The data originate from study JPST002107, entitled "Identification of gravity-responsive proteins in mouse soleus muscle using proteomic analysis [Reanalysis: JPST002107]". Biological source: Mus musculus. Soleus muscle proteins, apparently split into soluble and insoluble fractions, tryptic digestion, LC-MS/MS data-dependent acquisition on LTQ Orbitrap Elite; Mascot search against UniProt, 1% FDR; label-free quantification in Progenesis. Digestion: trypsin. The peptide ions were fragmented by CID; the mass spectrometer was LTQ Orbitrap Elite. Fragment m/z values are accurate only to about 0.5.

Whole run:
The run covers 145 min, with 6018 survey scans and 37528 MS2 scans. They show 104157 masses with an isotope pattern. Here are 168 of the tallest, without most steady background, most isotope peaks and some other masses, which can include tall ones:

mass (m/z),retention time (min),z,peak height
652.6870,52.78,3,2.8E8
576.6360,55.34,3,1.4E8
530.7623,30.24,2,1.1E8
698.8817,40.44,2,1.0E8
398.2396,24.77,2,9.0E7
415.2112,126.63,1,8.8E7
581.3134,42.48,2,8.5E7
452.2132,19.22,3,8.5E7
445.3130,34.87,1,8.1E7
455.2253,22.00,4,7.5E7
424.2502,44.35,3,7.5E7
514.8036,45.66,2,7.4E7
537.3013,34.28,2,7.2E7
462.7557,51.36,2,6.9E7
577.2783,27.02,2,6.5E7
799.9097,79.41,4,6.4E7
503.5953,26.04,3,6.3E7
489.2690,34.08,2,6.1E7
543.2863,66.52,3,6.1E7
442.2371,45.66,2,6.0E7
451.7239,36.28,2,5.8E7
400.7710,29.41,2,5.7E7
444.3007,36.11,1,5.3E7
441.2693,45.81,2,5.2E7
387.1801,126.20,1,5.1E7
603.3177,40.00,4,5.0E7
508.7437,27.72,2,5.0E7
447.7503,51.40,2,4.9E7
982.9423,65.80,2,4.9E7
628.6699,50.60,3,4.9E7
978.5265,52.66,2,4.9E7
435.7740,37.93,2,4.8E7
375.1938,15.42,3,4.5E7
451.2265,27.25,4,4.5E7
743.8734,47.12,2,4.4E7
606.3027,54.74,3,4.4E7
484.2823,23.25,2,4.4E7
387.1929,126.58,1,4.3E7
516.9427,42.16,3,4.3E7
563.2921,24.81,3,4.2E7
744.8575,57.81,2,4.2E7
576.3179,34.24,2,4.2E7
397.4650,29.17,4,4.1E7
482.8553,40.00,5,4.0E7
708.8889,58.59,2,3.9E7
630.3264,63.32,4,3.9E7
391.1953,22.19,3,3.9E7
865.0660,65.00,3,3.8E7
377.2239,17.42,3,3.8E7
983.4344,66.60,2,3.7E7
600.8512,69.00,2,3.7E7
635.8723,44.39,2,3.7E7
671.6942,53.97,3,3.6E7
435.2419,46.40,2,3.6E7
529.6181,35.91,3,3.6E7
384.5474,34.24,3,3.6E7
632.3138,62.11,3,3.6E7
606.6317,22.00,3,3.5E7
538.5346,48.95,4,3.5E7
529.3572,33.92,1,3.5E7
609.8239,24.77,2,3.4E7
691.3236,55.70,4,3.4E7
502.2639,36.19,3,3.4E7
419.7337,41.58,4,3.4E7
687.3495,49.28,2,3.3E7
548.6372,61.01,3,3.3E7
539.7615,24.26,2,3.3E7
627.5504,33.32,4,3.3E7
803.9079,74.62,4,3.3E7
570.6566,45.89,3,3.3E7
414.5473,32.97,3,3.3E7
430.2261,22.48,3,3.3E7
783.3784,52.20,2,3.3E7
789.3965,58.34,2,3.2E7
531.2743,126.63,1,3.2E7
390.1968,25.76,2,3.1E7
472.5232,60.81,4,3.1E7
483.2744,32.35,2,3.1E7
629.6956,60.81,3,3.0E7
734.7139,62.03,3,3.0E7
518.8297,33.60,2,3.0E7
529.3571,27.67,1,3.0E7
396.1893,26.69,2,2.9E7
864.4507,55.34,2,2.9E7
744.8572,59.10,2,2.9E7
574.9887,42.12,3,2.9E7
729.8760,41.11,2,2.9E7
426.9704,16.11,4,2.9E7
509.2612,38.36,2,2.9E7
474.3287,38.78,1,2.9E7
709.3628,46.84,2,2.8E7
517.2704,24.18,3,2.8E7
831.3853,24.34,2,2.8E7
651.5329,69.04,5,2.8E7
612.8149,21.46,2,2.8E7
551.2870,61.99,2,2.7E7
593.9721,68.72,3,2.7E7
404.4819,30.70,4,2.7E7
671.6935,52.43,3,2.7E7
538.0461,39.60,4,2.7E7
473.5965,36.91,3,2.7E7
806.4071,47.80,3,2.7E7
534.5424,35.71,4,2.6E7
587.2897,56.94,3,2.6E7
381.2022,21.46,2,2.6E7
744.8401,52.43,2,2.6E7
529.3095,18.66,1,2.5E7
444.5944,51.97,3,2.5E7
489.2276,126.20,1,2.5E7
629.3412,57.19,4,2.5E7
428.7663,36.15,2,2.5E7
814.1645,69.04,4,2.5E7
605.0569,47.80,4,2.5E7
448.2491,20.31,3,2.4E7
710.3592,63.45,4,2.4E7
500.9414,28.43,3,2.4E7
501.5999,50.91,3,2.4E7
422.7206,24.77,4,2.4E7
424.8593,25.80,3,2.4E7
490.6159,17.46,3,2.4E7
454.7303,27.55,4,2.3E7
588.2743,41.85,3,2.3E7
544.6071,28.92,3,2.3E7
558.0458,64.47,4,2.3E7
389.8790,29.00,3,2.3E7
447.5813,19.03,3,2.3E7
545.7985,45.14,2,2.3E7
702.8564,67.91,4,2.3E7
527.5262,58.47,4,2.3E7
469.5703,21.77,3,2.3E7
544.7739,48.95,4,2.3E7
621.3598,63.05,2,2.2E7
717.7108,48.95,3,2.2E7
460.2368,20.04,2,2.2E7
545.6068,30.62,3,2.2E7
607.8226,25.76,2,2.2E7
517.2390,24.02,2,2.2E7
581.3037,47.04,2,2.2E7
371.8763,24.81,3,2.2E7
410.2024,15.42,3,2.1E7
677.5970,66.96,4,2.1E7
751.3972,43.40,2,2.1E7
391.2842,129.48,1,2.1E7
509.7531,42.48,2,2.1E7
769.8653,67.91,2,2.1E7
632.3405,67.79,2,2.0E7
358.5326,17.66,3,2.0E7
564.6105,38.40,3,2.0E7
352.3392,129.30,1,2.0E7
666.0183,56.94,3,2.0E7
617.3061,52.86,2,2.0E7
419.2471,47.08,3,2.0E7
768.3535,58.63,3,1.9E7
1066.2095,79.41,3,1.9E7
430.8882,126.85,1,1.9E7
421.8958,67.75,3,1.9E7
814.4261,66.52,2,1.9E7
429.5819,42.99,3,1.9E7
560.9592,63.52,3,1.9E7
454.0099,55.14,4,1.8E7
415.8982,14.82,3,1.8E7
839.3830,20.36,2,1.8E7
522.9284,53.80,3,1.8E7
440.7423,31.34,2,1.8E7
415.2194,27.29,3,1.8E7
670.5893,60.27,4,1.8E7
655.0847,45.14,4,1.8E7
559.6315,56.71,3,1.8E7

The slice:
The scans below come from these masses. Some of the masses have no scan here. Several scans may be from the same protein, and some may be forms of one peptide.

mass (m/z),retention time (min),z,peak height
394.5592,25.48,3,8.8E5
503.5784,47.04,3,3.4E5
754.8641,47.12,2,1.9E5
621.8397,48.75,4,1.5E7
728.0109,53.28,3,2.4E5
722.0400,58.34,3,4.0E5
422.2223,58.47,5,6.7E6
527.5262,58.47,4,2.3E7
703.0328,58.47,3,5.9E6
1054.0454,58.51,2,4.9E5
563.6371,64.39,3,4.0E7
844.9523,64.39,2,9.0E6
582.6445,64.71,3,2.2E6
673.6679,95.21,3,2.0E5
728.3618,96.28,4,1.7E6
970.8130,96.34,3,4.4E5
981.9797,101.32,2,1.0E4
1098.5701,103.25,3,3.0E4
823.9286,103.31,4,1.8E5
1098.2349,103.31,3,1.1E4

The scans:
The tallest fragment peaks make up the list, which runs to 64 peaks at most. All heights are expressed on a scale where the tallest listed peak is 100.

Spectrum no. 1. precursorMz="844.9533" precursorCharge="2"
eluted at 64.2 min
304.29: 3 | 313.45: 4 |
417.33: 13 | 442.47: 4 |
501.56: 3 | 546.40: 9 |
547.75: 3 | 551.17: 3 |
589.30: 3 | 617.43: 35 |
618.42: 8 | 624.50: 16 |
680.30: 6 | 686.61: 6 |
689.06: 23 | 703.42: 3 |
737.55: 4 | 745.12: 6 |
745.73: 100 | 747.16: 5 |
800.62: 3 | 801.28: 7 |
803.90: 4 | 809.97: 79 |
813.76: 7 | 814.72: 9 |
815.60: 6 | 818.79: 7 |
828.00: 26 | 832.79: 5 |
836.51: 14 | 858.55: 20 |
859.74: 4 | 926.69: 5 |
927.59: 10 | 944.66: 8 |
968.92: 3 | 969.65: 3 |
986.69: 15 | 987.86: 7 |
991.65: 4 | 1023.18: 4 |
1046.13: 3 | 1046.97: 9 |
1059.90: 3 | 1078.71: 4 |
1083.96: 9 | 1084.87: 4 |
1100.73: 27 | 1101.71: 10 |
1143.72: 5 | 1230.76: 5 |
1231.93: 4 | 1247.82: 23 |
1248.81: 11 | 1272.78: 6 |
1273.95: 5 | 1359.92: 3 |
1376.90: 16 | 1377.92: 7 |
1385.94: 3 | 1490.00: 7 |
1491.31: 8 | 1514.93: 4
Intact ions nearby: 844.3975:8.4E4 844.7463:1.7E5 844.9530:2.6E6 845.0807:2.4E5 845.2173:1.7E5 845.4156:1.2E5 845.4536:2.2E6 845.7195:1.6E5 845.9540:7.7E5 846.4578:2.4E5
Peak annotations: y2 at 304.29 | b3 at 313.45 | y3 at 417.33 | b4 at 442.47 | y4 at 546.40 | b5 at 589.30 | y5 at 617.43 | y5 isotope at 618.42 | y10++ at 624.50 | y11++ at 689.06 | b6 at 703.42 | y12++ or y6 at 745.73 | y7 at 858.55 | y7 isotope at 859.74 | b8-H2O at 926.69 | b8-NH3 at 927.59 | b8 at 944.66 | y8-NH3 at 969.65 | y8 at 986.69 | y8 isotope at 987.86 | y9 at 1100.73 | y9 isotope at 1101.71 | b10 at 1143.72 | y10-NH3 at 1230.76 | y10-NH3 isotope at 1231.93 | y10 at 1247.82 | y10 isotope at 1248.81 | b11 at 1272.78 | b11 isotope at 1273.95 | y11 at 1376.90 | y11 isotope at 1377.92 | b12 at 1385.94 | y12 at 1490.00 | b13 at 1514.93
Peptide call: AQLEFNQIKAEIER, 99%
From: Myosin-7 (Myh7, Q91Z83) (or a close relative)

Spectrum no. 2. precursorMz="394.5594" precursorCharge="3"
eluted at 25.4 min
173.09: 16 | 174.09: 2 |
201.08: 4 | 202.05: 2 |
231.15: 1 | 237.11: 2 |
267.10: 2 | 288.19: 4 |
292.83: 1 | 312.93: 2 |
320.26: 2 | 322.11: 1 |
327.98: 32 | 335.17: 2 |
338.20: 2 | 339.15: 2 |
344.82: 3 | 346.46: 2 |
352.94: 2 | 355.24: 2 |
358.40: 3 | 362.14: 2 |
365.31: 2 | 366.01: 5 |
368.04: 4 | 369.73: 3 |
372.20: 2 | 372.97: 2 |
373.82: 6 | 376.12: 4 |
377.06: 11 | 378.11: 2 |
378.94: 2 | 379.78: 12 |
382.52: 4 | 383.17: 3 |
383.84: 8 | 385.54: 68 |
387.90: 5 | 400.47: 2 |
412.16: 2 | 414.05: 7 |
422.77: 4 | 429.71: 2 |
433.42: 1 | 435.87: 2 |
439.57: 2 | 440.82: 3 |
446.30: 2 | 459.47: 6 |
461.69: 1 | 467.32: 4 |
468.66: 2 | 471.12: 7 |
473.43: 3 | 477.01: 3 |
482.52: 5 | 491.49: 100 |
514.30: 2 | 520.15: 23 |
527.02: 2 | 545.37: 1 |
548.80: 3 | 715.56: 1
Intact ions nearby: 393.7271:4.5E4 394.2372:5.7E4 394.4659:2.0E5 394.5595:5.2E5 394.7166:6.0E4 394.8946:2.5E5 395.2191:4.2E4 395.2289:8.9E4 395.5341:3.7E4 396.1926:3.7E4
Peak annotations: a2 at 173.09 | b2 at 201.08 | y2 at 288.19 | y7+++ at 327.98 | y5++ at 358.40 | y6++ at 422.77 | b4 at 467.32 | y3 at 473.43 | y7++ at 491.49
Peptide call: SIHELEK(cam)IR, 55%
From: Myosin-7 (Myh7, Q91Z83), if the peptide is right

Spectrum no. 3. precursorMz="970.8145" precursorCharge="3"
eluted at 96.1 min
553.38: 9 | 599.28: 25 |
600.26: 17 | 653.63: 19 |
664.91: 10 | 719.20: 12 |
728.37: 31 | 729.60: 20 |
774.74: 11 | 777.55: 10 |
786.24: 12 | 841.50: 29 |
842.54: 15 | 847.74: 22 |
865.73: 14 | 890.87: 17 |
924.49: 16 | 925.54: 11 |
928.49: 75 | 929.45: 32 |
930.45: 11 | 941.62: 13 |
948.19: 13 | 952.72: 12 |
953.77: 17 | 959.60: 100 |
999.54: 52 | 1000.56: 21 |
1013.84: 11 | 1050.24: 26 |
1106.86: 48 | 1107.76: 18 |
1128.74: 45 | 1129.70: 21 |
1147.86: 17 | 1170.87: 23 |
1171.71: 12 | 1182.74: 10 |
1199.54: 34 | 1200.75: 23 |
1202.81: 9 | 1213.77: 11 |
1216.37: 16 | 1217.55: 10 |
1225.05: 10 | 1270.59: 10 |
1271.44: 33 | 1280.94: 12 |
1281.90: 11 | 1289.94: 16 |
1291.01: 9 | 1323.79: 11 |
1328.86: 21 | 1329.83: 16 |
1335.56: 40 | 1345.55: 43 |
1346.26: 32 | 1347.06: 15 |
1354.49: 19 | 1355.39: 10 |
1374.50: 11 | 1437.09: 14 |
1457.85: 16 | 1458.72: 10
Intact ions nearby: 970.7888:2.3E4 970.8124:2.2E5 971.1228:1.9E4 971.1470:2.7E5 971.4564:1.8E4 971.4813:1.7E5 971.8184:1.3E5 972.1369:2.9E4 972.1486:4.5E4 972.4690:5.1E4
Peak annotations: y5 at 599.28 | y12++ at 664.91 | y6 at 728.37 | y14++ at 786.24 | y7 at 841.50 | y7 isotope at 842.54 | b15-H2O++ or y23+++ at 847.74 | b8-NH3 at 924.49 | b8-NH3 isotope at 925.54 | y8 at 928.49 | y8 isotope at 929.45 | b8 at 941.62 | y9 at 999.54 | y9 isotope at 1000.56 | y19++ at 1050.24 | y20++ at 1106.86 | y10 at 1128.74 | y10 isotope at 1129.70 | y21++ at 1170.87 | b10 at 1182.74 | y11 at 1199.54 | y23++ at 1270.59 | b23++ at 1289.94 | y24++ at 1335.56 | b24++ at 1354.49
Peptide call: QLEAEKLELQSALEEAEASLEHEEGK, 99%
From: Myosin-7 (Myh7, Q91Z83)

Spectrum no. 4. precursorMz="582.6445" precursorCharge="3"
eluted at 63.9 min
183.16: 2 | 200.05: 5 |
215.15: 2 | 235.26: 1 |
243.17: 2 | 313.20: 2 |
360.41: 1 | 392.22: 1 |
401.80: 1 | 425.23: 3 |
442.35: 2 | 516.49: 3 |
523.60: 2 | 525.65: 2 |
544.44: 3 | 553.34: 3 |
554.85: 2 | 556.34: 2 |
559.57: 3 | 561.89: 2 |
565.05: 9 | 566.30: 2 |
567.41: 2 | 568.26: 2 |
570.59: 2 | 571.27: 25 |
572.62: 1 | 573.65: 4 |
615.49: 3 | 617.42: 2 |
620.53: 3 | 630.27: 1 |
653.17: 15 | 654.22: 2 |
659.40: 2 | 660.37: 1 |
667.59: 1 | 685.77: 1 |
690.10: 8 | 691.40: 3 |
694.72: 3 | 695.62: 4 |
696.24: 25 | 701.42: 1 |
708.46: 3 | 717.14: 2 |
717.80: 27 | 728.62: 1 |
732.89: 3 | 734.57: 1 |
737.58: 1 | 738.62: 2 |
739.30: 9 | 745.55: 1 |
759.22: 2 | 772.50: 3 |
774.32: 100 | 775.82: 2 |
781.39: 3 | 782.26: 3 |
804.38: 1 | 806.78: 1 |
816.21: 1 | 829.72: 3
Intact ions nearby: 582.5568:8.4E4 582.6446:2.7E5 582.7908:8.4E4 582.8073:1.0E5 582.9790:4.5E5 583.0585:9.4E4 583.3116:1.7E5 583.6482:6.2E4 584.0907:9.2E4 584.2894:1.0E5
Peak annotations: b2 at 200.05 | b3 at 313.20 | b4-NH3 at 425.23 | b9++ at 565.05 | b5-H2O at 571.27 | y5 at 617.42 | y10++ at 653.17 | y11++ at 717.80 | y12++ at 774.32
Peptide call: AQLEFNQIK(cam)AEIER, 35%
From: Myosin-7 (Myh7, Q91Z83) (or a close relative), if the peptide is right

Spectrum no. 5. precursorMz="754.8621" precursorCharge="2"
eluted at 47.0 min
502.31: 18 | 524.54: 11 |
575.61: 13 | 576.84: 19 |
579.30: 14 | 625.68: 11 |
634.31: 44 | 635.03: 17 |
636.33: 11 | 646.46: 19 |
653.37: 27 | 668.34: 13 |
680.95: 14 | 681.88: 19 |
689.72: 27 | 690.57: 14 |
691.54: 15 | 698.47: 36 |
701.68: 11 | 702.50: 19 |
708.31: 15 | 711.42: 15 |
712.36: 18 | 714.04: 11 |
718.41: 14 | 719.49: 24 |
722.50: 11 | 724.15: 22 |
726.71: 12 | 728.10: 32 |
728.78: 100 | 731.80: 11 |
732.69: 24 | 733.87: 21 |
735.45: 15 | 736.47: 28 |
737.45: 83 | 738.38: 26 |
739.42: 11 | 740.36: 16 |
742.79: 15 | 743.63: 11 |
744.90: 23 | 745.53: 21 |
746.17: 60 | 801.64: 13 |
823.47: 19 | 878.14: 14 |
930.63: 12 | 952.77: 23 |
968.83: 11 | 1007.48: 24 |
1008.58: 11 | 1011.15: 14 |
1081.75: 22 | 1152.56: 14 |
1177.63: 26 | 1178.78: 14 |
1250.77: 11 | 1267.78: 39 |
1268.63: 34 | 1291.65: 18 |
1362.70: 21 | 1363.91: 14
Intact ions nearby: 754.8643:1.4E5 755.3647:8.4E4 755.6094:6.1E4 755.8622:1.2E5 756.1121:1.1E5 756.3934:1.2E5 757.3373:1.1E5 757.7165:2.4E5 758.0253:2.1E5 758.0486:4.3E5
Peak annotations: y5 at 502.31 | y11++ at 576.84 | b5 at 579.30 | y12++ at 634.31 | y13++ at 698.47 | b6 at 708.31 | prec-H2O++ at 746.17 | y8 at 801.64 | y9 at 930.63 | b9 at 1007.48 | b9 isotope at 1008.58 | y11 at 1152.56 | b11 at 1177.63 | b11 isotope at 1178.78 | y12 at 1267.78 | y12 isotope at 1268.63 | b12 at 1291.65 | b13 at 1362.70
Peptide call: LQDAEEAVEAVNAK plus a sodium ion in place of a proton (+21.982 Da), site not determined, 90%
From: Myosin-7 (Myh7, Q91Z83) (or a close relative)

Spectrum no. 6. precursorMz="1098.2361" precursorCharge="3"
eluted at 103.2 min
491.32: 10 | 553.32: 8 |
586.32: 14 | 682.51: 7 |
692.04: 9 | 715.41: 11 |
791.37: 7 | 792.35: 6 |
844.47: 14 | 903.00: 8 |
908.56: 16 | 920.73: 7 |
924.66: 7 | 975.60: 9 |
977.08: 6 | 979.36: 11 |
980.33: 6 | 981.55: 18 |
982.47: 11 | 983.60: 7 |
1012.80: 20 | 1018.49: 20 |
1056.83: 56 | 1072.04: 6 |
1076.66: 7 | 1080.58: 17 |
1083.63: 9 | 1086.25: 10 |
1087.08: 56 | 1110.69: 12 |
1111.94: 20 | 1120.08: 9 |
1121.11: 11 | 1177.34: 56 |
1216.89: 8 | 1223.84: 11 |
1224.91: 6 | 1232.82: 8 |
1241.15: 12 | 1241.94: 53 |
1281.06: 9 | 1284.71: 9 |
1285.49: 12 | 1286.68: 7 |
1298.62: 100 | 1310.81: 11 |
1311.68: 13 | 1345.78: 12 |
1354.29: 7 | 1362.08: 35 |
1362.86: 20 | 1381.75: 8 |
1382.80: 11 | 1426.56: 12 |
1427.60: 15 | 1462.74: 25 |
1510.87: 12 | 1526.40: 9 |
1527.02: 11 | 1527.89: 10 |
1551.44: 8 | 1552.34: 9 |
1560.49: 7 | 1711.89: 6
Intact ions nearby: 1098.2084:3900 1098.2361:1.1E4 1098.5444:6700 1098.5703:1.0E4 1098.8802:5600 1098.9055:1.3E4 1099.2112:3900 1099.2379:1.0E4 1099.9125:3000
Against scan 3, the neutral mass is about 382.26 Da heavier. Shared peaks include that scan's b24++. Shifted by that mass: scan 3's y5 to 981.55 (y8 here), y6 to 1110.69 (y9 here), y7 to 1223.84 (y10 here), y8 to 1310.81 (y11 here), y9 to 1381.75 (y12 here).
Peak annotations: y8++ at 491.32 | b5-H2O at 553.32 | y5 at 586.32 | y6 at 715.41 | y14++ at 791.37 | y7 at 844.47 | y16++ at 920.73 | b8-NH3 at 924.66 | y17++ at 977.08 | y8 at 981.55 | y8 isotope at 982.47 | y18++ at 1012.80 | y9 at 1110.69 | y20++ at 1120.08 | y10 at 1223.84 | y10 isotope at 1224.91 | y22++ at 1241.15 | y11 at 1310.81 | b24++ at 1354.29 | y24++ at 1362.08 | y12 at 1381.75 | b25++ at 1382.80 | y25++ at 1426.56 | y13 at 1510.87 | y27++ at 1526.40 | b15 at 1711.89
Peptide call: QLEAEKLELQSALEEAEASLEHEEGKILR, 99%
From: Myosin-7 (Myh7, Q91Z83)

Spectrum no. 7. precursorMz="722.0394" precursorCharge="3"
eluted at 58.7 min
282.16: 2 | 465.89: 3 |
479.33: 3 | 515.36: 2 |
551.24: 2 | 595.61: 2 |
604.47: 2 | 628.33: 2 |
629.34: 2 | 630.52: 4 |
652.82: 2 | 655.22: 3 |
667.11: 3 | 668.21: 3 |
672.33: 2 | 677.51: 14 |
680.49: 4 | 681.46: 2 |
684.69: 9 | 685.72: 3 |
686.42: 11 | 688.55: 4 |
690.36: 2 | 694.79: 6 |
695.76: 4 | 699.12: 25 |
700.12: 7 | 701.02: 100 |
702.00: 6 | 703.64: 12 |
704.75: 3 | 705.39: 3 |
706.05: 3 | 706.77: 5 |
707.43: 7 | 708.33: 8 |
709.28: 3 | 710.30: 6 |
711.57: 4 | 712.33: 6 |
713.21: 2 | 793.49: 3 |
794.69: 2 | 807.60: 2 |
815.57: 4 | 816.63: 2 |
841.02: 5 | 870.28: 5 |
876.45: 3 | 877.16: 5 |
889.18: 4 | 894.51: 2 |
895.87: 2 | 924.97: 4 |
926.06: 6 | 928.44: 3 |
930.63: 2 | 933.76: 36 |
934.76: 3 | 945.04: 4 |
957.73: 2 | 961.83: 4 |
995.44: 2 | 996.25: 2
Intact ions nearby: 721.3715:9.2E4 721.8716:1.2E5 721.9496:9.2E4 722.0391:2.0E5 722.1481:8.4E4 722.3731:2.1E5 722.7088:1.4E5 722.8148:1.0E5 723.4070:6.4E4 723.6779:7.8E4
Peak annotations: y4 at 551.24 | b11-H2O++ at 677.51 | y5 at 680.49 | y16+++ at 684.69 | b11++ at 686.42 | y6 at 793.49 | y7 at 930.63 | y15++ at 933.76
Peptide call: LK(cam)NAYEESLEHLETFKR, 40%; else (cam)-LKNAYEESLEHLETFKR, 35%
The doubt is over which residue is modified.
From: Myosin-7 (Myh7, Q91Z83) (or a close relative), if the peptide is right

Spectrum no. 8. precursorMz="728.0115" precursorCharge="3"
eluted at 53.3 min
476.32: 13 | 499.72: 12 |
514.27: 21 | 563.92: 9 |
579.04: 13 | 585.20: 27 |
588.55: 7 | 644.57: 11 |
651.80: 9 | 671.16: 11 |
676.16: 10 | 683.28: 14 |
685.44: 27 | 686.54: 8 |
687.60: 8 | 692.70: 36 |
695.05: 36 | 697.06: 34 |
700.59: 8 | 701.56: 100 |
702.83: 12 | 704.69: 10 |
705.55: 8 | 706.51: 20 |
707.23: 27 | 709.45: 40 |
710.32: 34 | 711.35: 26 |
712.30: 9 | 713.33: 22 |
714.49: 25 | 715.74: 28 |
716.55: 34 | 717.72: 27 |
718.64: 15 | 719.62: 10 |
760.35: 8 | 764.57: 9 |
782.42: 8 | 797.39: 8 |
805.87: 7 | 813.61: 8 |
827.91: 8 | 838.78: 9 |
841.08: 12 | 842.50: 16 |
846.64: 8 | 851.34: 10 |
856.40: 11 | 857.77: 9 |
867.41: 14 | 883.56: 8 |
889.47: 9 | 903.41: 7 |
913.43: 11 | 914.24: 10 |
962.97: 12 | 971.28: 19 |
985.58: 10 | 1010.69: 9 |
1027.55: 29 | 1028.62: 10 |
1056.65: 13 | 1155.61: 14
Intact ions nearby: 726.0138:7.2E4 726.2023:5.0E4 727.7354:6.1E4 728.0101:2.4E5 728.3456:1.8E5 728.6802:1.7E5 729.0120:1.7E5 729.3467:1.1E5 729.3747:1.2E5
Peak annotations: y4 at 476.32 | y10++ at 563.92 | b13++ at 671.16 | y13++ at 713.33 | y6 at 714.49 | y15++ at 813.61 | y7 at 842.50 | b8 at 856.40 | y8 or y17++ at 913.43 | y18++ at 971.28 | b9 at 985.58 | y9 at 1027.55 | y9 isotope at 1028.62 | b10 at 1056.65 | b11 at 1155.61
Peptide call: LQDAEEAVEAVNAKC(triox)SSLEK, 85%
From: Myosin-7 (Myh7, Q91Z83) (or a close relative)

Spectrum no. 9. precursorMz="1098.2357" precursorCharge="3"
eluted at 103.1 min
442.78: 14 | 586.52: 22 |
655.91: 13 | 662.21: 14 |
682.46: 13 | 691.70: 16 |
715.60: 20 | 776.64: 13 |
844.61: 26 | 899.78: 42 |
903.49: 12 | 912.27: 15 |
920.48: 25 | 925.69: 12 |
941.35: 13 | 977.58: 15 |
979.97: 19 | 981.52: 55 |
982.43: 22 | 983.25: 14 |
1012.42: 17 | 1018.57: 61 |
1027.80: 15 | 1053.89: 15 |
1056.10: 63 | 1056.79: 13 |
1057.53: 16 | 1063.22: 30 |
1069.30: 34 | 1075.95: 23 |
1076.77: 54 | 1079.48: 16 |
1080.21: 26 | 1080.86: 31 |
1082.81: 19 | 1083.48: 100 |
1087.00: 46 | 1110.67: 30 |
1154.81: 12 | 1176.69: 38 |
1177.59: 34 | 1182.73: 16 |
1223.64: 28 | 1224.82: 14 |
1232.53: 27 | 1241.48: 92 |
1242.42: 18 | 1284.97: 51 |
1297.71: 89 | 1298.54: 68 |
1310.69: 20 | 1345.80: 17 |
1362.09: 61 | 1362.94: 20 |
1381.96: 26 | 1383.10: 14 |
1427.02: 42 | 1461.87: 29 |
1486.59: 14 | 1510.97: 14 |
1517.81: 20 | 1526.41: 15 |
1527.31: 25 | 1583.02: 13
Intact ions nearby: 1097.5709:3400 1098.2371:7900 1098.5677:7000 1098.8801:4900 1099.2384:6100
Same precursor as scan 6 and at about the same time. Shared peaks include scan 6's y10, y11, y12, y13, y16++, y22++, y24++ and y27++.
Peak annotations: y5 at 586.52 | y11++ at 655.91 | y12++ at 691.70 | y6 at 715.60 | y7 at 844.61 | b24+++ at 903.49 | y16++ at 920.48 | y8 at 981.52 | y8 isotope at 982.43 | y19++ at 1056.10 | y9 at 1110.67 | y21++ at 1176.69 | b10 at 1182.73 | y10 at 1223.64 | y10 isotope at 1224.82 | y22++ at 1241.48 | y23++ at 1297.71 | y11 at 1310.69 | y24++ at 1362.09 | y12 at 1381.96 | y12 isotope at 1383.10 | y26++ at 1461.87 | y13 at 1510.97 | y27++ at 1526.41 | y28++ or b14 at 1583.02
Peptide call: QLEAEKLELQSALEEAEASLEHEEGKILR, 99%
From: Myosin-7 (Myh7, Q91Z83)

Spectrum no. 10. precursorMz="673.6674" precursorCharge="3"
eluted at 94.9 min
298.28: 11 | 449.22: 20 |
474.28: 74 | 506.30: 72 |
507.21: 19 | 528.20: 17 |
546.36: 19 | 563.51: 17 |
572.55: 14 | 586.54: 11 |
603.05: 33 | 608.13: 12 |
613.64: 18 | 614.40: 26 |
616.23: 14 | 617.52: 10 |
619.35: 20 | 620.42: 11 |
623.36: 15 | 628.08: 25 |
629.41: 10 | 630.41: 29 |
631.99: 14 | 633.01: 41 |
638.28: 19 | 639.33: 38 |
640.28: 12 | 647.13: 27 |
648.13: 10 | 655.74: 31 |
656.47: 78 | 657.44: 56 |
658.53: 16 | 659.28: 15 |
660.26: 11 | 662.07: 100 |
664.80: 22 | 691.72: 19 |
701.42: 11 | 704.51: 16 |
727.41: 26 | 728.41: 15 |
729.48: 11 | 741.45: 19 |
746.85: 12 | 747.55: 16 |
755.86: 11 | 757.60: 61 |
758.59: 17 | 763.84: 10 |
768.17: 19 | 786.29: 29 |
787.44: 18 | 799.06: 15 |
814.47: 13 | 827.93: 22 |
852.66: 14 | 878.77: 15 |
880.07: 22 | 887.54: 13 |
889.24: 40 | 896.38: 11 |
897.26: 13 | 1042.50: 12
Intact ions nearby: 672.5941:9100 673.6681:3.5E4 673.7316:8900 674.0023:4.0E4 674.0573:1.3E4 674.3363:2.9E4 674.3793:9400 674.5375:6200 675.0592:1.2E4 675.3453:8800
Peak annotations: -
Peptide call: no confident match

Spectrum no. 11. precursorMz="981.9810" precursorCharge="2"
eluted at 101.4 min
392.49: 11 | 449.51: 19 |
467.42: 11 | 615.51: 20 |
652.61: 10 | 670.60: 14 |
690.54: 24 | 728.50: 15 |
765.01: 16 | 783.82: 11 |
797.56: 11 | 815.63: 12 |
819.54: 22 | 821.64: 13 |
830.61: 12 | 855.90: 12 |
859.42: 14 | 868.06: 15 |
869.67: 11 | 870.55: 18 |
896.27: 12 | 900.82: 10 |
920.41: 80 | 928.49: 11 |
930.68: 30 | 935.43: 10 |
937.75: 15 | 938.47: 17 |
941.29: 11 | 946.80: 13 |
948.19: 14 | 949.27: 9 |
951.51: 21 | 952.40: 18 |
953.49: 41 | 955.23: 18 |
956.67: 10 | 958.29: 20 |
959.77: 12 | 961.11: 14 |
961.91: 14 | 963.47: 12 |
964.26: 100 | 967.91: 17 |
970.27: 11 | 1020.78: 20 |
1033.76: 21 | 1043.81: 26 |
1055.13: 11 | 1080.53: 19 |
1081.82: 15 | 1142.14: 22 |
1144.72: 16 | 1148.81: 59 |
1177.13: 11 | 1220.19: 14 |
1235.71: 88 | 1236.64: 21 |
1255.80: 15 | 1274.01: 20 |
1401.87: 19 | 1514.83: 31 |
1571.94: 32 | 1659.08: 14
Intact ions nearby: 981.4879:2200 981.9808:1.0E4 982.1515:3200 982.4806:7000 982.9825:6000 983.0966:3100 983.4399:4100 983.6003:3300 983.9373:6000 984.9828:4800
Peak annotations: y4 at 392.49 | y5 at 449.51 | b5 at 615.51 | y7 at 690.54 | b6 at 728.50 | b7-H2O at 797.56 | b7 at 815.63 | y8 at 819.54 | y16++ at 868.06 | y9 at 920.41 | b8 at 930.68 | y10 at 1033.76 | b9 at 1043.81 | b10 at 1144.72 | y11 at 1148.81 | y12 at 1235.71 | y12 isotope at 1236.64 | b11-H2O at 1255.80 | b12 at 1401.87 | b13 at 1514.83 | b14 at 1571.94 | b15 at 1659.08
Peptide call: N(deam)LQEEISDLTEQLGSTGK, 95%; else NLQ(deam)EEISDLTEQLGSTGK, 5%
The doubt is over which residue is modified.
From: Myosin-7 (Myh7, Q91Z83)

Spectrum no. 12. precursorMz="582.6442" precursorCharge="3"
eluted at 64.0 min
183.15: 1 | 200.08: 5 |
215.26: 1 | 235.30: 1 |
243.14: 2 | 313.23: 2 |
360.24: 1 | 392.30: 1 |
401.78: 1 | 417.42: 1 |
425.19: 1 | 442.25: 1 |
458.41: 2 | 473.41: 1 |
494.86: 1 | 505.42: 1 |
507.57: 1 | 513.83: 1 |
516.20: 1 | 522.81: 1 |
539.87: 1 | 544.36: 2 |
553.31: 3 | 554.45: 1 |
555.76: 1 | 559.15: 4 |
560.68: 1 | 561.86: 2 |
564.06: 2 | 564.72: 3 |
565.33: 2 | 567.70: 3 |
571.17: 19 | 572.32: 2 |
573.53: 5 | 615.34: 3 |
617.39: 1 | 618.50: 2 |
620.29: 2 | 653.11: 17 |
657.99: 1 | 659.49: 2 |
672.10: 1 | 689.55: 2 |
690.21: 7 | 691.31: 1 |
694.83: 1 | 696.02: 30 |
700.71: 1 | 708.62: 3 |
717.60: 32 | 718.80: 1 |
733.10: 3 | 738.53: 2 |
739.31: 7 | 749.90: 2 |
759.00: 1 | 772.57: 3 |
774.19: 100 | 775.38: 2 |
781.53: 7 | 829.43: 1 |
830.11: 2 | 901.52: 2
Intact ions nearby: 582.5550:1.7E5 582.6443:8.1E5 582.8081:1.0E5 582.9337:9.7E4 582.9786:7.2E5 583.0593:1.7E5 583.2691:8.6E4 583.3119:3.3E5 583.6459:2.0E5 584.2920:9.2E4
Peak annotations: -
Peptide call: unassigned

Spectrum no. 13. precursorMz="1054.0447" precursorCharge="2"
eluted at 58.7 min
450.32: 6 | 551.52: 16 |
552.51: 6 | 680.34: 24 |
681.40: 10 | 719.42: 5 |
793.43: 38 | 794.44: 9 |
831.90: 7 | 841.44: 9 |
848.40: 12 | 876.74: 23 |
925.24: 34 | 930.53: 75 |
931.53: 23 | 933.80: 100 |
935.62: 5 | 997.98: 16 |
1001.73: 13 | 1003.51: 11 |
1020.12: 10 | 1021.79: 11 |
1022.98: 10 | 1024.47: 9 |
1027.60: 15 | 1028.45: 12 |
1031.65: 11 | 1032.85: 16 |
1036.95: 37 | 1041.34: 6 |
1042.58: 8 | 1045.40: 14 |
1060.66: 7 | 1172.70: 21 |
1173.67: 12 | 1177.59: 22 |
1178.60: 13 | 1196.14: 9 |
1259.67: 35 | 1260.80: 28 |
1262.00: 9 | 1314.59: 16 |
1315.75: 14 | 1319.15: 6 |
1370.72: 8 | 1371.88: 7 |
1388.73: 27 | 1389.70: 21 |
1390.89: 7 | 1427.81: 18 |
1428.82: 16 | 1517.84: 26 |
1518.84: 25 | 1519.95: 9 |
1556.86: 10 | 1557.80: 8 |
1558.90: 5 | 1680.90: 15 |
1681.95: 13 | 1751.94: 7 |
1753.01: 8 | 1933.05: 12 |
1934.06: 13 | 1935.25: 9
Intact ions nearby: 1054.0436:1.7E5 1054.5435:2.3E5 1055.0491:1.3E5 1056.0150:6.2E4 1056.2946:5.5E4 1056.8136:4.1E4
Peak annotations: y3 at 450.32 | y4 at 551.52 | y4 isotope at 552.51 | y5 at 680.34 | y5 isotope at 681.40 | b6 at 719.42 | y6 at 793.43 | y6 isotope at 794.44 | y13-H2O++ at 831.90 | b7 at 848.40 | y14++ at 876.74 | y7 at 930.53 | y7 isotope at 931.53 | y15++ at 933.80 | b8 at 935.62 | y16++ at 997.98 | y8-NH3 at 1042.58 | y9 at 1172.70 | y9 isotope at 1173.67 | b10 at 1177.59 | b10 isotope at 1178.60 | y10 at 1259.67 | y10 isotope at 1260.80 | b11 at 1314.59 | b11 isotope at 1315.75 | y11-H2O at 1370.72 | y11-H2O isotope at 1371.88 | y11 at 1388.73 | y11 isotope at 1389.70 | b12 at 1427.81 | b12 isotope at 1428.82 | y12 at 1517.84 | y12 isotope at 1518.84 | b13 at 1556.86 | b13 isotope at 1557.80 | y13 at 1680.90 | y13 isotope at 1681.95 | y14 at 1751.94 | y14 isotope at 1753.01 | b16 at 1933.05 | b16 isotope at 1934.06
Peptide call: LKNAYEESLEHLETFKR, 99%
From: Myosin-7 (Myh7, Q91Z83) (or a close relative)

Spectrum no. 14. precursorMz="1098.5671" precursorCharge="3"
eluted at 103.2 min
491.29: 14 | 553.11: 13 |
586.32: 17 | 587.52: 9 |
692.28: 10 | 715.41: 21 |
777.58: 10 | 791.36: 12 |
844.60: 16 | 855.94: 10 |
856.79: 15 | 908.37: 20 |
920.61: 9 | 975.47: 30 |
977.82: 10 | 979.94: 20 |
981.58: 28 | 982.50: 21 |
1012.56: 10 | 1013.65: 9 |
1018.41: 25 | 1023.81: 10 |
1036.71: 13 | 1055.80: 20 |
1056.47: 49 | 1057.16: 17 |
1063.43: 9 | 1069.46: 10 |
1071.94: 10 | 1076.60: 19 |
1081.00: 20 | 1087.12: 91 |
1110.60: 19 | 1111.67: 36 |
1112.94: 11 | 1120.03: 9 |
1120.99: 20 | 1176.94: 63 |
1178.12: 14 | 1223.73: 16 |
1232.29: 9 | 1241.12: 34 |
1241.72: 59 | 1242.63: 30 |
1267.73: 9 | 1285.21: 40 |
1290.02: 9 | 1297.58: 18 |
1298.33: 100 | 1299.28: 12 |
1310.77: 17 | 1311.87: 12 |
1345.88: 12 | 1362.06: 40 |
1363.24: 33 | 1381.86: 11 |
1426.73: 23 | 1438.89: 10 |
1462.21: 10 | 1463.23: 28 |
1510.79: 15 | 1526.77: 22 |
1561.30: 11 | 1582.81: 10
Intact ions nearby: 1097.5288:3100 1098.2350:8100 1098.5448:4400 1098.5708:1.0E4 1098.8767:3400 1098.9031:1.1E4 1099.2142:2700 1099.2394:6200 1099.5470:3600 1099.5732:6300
Compared with scan 6, the neutral mass is about 0.99 Da heavier. Recurring here: scan 6's y11, y12, y13, y14++, y16++, y18++, y24++ and y27++.
Peak annotations: y8++ at 491.29 | y5 at 586.32 | y6 at 715.41 | y14++ at 791.36 | y7 at 844.60 | y15++ at 855.94 | b15++ at 856.79 | y16++ at 920.61 | y26+++ at 975.47 | y8 at 981.58 | y8 isotope at 982.50 | y18++ at 1012.56 | y27+++ at 1018.41 | y19++ at 1056.47 | y9 at 1110.60 | y20-H2O++ at 1111.67 | y20++ at 1120.99 | y21++ at 1176.94 | y10 at 1223.73 | y22++ at 1241.72 | y23++ at 1298.33 | y11 at 1310.77 | y11 isotope at 1311.87 | b24-H2O++ at 1345.88 | y24++ at 1362.06 | y12 at 1381.86 | y25++ or a13 at 1426.73 | y26++ at 1462.21 | y13 at 1510.79 | y27++ at 1526.77
Peptide call: QLEAEKLELQ(deam)SALEEAEASLEHEEGKILR, 75%; else QLEAEKLELQSALEEAEASLEHEEGKILR isolated at M+1, 10%
From: Myosin-7 (Myh7, Q91Z83)

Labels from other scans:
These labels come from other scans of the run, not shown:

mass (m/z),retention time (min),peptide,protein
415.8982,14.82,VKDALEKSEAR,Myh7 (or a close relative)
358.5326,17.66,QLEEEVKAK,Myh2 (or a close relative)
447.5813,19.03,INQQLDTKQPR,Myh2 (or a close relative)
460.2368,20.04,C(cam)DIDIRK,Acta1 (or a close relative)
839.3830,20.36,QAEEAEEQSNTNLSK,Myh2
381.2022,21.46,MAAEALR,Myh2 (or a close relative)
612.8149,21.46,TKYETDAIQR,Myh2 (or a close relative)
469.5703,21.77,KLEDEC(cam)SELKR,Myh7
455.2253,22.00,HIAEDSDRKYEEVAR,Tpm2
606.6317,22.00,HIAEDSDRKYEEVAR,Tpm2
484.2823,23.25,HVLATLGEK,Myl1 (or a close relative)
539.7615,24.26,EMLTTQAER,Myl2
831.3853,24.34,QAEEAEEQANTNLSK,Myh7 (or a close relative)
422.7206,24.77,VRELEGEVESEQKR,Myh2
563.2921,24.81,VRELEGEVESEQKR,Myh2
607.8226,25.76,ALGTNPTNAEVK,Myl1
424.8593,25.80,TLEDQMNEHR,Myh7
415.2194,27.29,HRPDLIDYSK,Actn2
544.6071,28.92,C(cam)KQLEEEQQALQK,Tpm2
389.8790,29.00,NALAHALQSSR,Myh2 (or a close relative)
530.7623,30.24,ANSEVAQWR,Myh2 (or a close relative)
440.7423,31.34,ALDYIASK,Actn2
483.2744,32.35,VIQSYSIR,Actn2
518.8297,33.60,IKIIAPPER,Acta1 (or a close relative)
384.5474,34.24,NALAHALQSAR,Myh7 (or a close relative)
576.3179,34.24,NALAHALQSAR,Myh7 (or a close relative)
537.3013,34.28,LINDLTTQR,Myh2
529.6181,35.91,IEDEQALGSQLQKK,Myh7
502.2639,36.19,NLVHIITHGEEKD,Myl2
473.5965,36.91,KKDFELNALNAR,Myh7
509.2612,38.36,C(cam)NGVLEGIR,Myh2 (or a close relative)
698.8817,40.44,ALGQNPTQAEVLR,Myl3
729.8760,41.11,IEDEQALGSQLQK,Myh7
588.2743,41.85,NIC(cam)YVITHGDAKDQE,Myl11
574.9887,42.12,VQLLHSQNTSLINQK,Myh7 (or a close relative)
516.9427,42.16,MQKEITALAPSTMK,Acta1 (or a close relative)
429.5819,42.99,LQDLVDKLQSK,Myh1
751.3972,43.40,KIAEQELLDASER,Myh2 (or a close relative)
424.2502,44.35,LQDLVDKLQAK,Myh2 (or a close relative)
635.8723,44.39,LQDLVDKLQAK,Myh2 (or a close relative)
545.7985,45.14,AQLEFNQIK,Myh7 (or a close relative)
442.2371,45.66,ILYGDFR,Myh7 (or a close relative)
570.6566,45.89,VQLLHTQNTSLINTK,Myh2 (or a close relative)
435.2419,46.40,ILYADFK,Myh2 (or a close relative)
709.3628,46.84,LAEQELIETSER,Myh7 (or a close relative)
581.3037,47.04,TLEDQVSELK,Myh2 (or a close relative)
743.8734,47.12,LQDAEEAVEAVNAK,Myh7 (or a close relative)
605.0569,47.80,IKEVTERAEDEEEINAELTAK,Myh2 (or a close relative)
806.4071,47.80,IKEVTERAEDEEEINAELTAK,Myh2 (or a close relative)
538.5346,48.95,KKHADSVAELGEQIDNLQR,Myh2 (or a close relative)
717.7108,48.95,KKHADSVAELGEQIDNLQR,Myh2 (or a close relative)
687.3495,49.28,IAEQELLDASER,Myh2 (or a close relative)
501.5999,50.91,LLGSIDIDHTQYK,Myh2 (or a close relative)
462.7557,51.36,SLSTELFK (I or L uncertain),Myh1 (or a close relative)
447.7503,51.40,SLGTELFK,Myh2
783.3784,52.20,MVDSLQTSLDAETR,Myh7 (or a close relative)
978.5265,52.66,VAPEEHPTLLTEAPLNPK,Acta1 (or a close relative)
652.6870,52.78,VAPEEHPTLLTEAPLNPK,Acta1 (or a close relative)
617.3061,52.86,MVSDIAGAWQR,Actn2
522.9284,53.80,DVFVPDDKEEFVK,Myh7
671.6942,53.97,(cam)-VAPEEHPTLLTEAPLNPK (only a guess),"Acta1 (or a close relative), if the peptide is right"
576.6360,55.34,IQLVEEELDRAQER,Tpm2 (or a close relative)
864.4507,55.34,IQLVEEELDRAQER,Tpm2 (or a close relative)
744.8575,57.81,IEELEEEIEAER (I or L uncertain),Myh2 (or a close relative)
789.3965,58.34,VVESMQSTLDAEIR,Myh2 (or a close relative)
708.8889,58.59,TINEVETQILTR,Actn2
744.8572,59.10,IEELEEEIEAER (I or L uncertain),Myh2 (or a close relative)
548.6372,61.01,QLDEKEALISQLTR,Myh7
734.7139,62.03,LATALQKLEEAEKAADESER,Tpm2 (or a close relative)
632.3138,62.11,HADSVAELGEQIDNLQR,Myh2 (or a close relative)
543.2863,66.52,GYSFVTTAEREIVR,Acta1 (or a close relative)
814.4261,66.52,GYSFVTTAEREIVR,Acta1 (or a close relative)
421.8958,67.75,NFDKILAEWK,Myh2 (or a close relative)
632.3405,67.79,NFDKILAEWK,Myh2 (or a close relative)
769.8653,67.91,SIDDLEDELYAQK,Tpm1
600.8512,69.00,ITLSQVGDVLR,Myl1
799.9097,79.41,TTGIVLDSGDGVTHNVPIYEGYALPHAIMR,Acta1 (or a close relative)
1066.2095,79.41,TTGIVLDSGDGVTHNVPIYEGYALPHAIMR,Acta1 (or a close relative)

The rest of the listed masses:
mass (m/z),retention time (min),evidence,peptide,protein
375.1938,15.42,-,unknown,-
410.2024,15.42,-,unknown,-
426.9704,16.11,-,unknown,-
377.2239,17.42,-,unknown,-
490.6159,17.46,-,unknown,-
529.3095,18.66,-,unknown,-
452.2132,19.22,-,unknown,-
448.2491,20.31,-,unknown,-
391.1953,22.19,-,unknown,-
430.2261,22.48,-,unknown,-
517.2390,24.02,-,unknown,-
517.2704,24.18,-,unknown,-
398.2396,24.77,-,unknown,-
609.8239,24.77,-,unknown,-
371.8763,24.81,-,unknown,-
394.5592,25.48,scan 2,SIHELEK(cam)IR (uncertain),"Myh7, if the peptide is right"
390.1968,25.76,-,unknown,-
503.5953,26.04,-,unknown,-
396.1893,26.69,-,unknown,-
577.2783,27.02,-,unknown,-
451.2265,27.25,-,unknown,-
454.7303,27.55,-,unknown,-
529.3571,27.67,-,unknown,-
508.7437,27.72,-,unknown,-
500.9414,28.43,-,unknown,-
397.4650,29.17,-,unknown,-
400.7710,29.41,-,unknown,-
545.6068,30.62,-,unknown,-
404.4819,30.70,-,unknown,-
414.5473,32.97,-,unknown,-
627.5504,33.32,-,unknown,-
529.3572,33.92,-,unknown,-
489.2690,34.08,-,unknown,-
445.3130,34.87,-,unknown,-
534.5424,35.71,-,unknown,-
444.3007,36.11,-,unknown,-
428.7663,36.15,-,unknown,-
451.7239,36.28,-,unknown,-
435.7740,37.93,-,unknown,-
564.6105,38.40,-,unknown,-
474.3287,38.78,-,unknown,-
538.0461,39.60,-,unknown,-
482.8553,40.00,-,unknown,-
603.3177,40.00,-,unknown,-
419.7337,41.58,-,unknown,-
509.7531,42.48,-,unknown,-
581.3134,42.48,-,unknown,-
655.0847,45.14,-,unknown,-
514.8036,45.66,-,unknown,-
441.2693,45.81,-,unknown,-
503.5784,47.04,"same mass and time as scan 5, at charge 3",LQDAEEAVEAVNAK with a sodium ion in place of a proton (+21.982 Da); the site is not settled,Myh7 (or a close relative)
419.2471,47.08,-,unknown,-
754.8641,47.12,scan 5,LQDAEEAVEAVNAK + a sodium ion in place of a proton (+21.982 Da) (site open),Myh7 (or a close relative)
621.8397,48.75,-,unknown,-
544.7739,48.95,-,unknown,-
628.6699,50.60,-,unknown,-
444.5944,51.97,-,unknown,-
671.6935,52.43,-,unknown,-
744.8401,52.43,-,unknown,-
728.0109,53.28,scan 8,LQDAEEAVEAVNAKC(triox)SSLEK,Myh7 (or a close relative)
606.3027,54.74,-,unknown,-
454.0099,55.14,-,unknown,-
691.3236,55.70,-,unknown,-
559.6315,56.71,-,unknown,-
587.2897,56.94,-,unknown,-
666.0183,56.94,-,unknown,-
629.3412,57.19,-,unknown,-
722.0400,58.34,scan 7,LK(cam)NAYEESLEHLETFKR (only a guess),"Myh7 (or a close relative), if the peptide is right"
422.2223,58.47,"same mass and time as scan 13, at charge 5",LKNAYEESLEHLETFKR,Myh7 (or a close relative)
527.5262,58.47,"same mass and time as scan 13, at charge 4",LKNAYEESLEHLETFKR,Myh7 (or a close relative)
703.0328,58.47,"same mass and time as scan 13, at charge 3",LKNAYEESLEHLETFKR,Myh7 (or a close relative)
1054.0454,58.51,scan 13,LKNAYEESLEHLETFKR,Myh7 (or a close relative)
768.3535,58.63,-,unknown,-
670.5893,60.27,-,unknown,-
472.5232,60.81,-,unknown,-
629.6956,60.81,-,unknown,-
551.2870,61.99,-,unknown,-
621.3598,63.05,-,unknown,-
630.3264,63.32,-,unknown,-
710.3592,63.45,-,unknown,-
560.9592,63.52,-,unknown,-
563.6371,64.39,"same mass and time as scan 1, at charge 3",AQLEFNQIKAEIER,Myh7 (or a close relative)
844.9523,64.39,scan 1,AQLEFNQIKAEIER,Myh7 (or a close relative)
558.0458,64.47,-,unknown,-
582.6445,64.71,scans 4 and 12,AQLEFNQIK(cam)AEIER (only a guess),"Myh7 (or a close relative), if the peptide is right"
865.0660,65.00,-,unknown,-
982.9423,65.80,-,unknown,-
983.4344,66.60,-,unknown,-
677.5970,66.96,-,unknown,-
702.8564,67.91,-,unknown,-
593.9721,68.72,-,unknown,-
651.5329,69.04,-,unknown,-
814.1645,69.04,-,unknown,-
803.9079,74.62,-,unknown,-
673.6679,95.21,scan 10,unknown,-
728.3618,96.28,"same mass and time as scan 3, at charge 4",QLEAEKLELQSALEEAEASLEHEEGK,Myh7
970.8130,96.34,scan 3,QLEAEKLELQSALEEAEASLEHEEGK,Myh7
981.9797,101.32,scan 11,N(deam)LQEEISDLTEQLGSTGK (site uncertain),Myh7
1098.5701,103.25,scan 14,QLEAEKLELQ(deam)SALEEAEASLEHEEGKILR (modification uncertain),Myh7
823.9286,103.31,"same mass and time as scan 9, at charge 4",QLEAEKLELQSALEEAEASLEHEEGKILR,Myh7
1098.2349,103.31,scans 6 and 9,QLEAEKLELQSALEEAEASLEHEEGKILR,Myh7
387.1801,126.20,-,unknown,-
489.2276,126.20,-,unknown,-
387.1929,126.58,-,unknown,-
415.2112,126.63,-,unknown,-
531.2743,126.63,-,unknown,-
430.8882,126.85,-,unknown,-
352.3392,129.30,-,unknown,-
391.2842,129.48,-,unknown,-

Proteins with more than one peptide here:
- Scans 1, 3, 5, 6, 8, 9, 11, 13 and 14: 7 peptides of Myosin-7 (Myh7, Q91Z83). These scans cover residues 1397-1416, 1484-1500, 1504-1521 and 1532-1574 of its 1935 residues. 4 of the peptides could also come from a close relative. Scans 2, 4 and 7 may belong here too.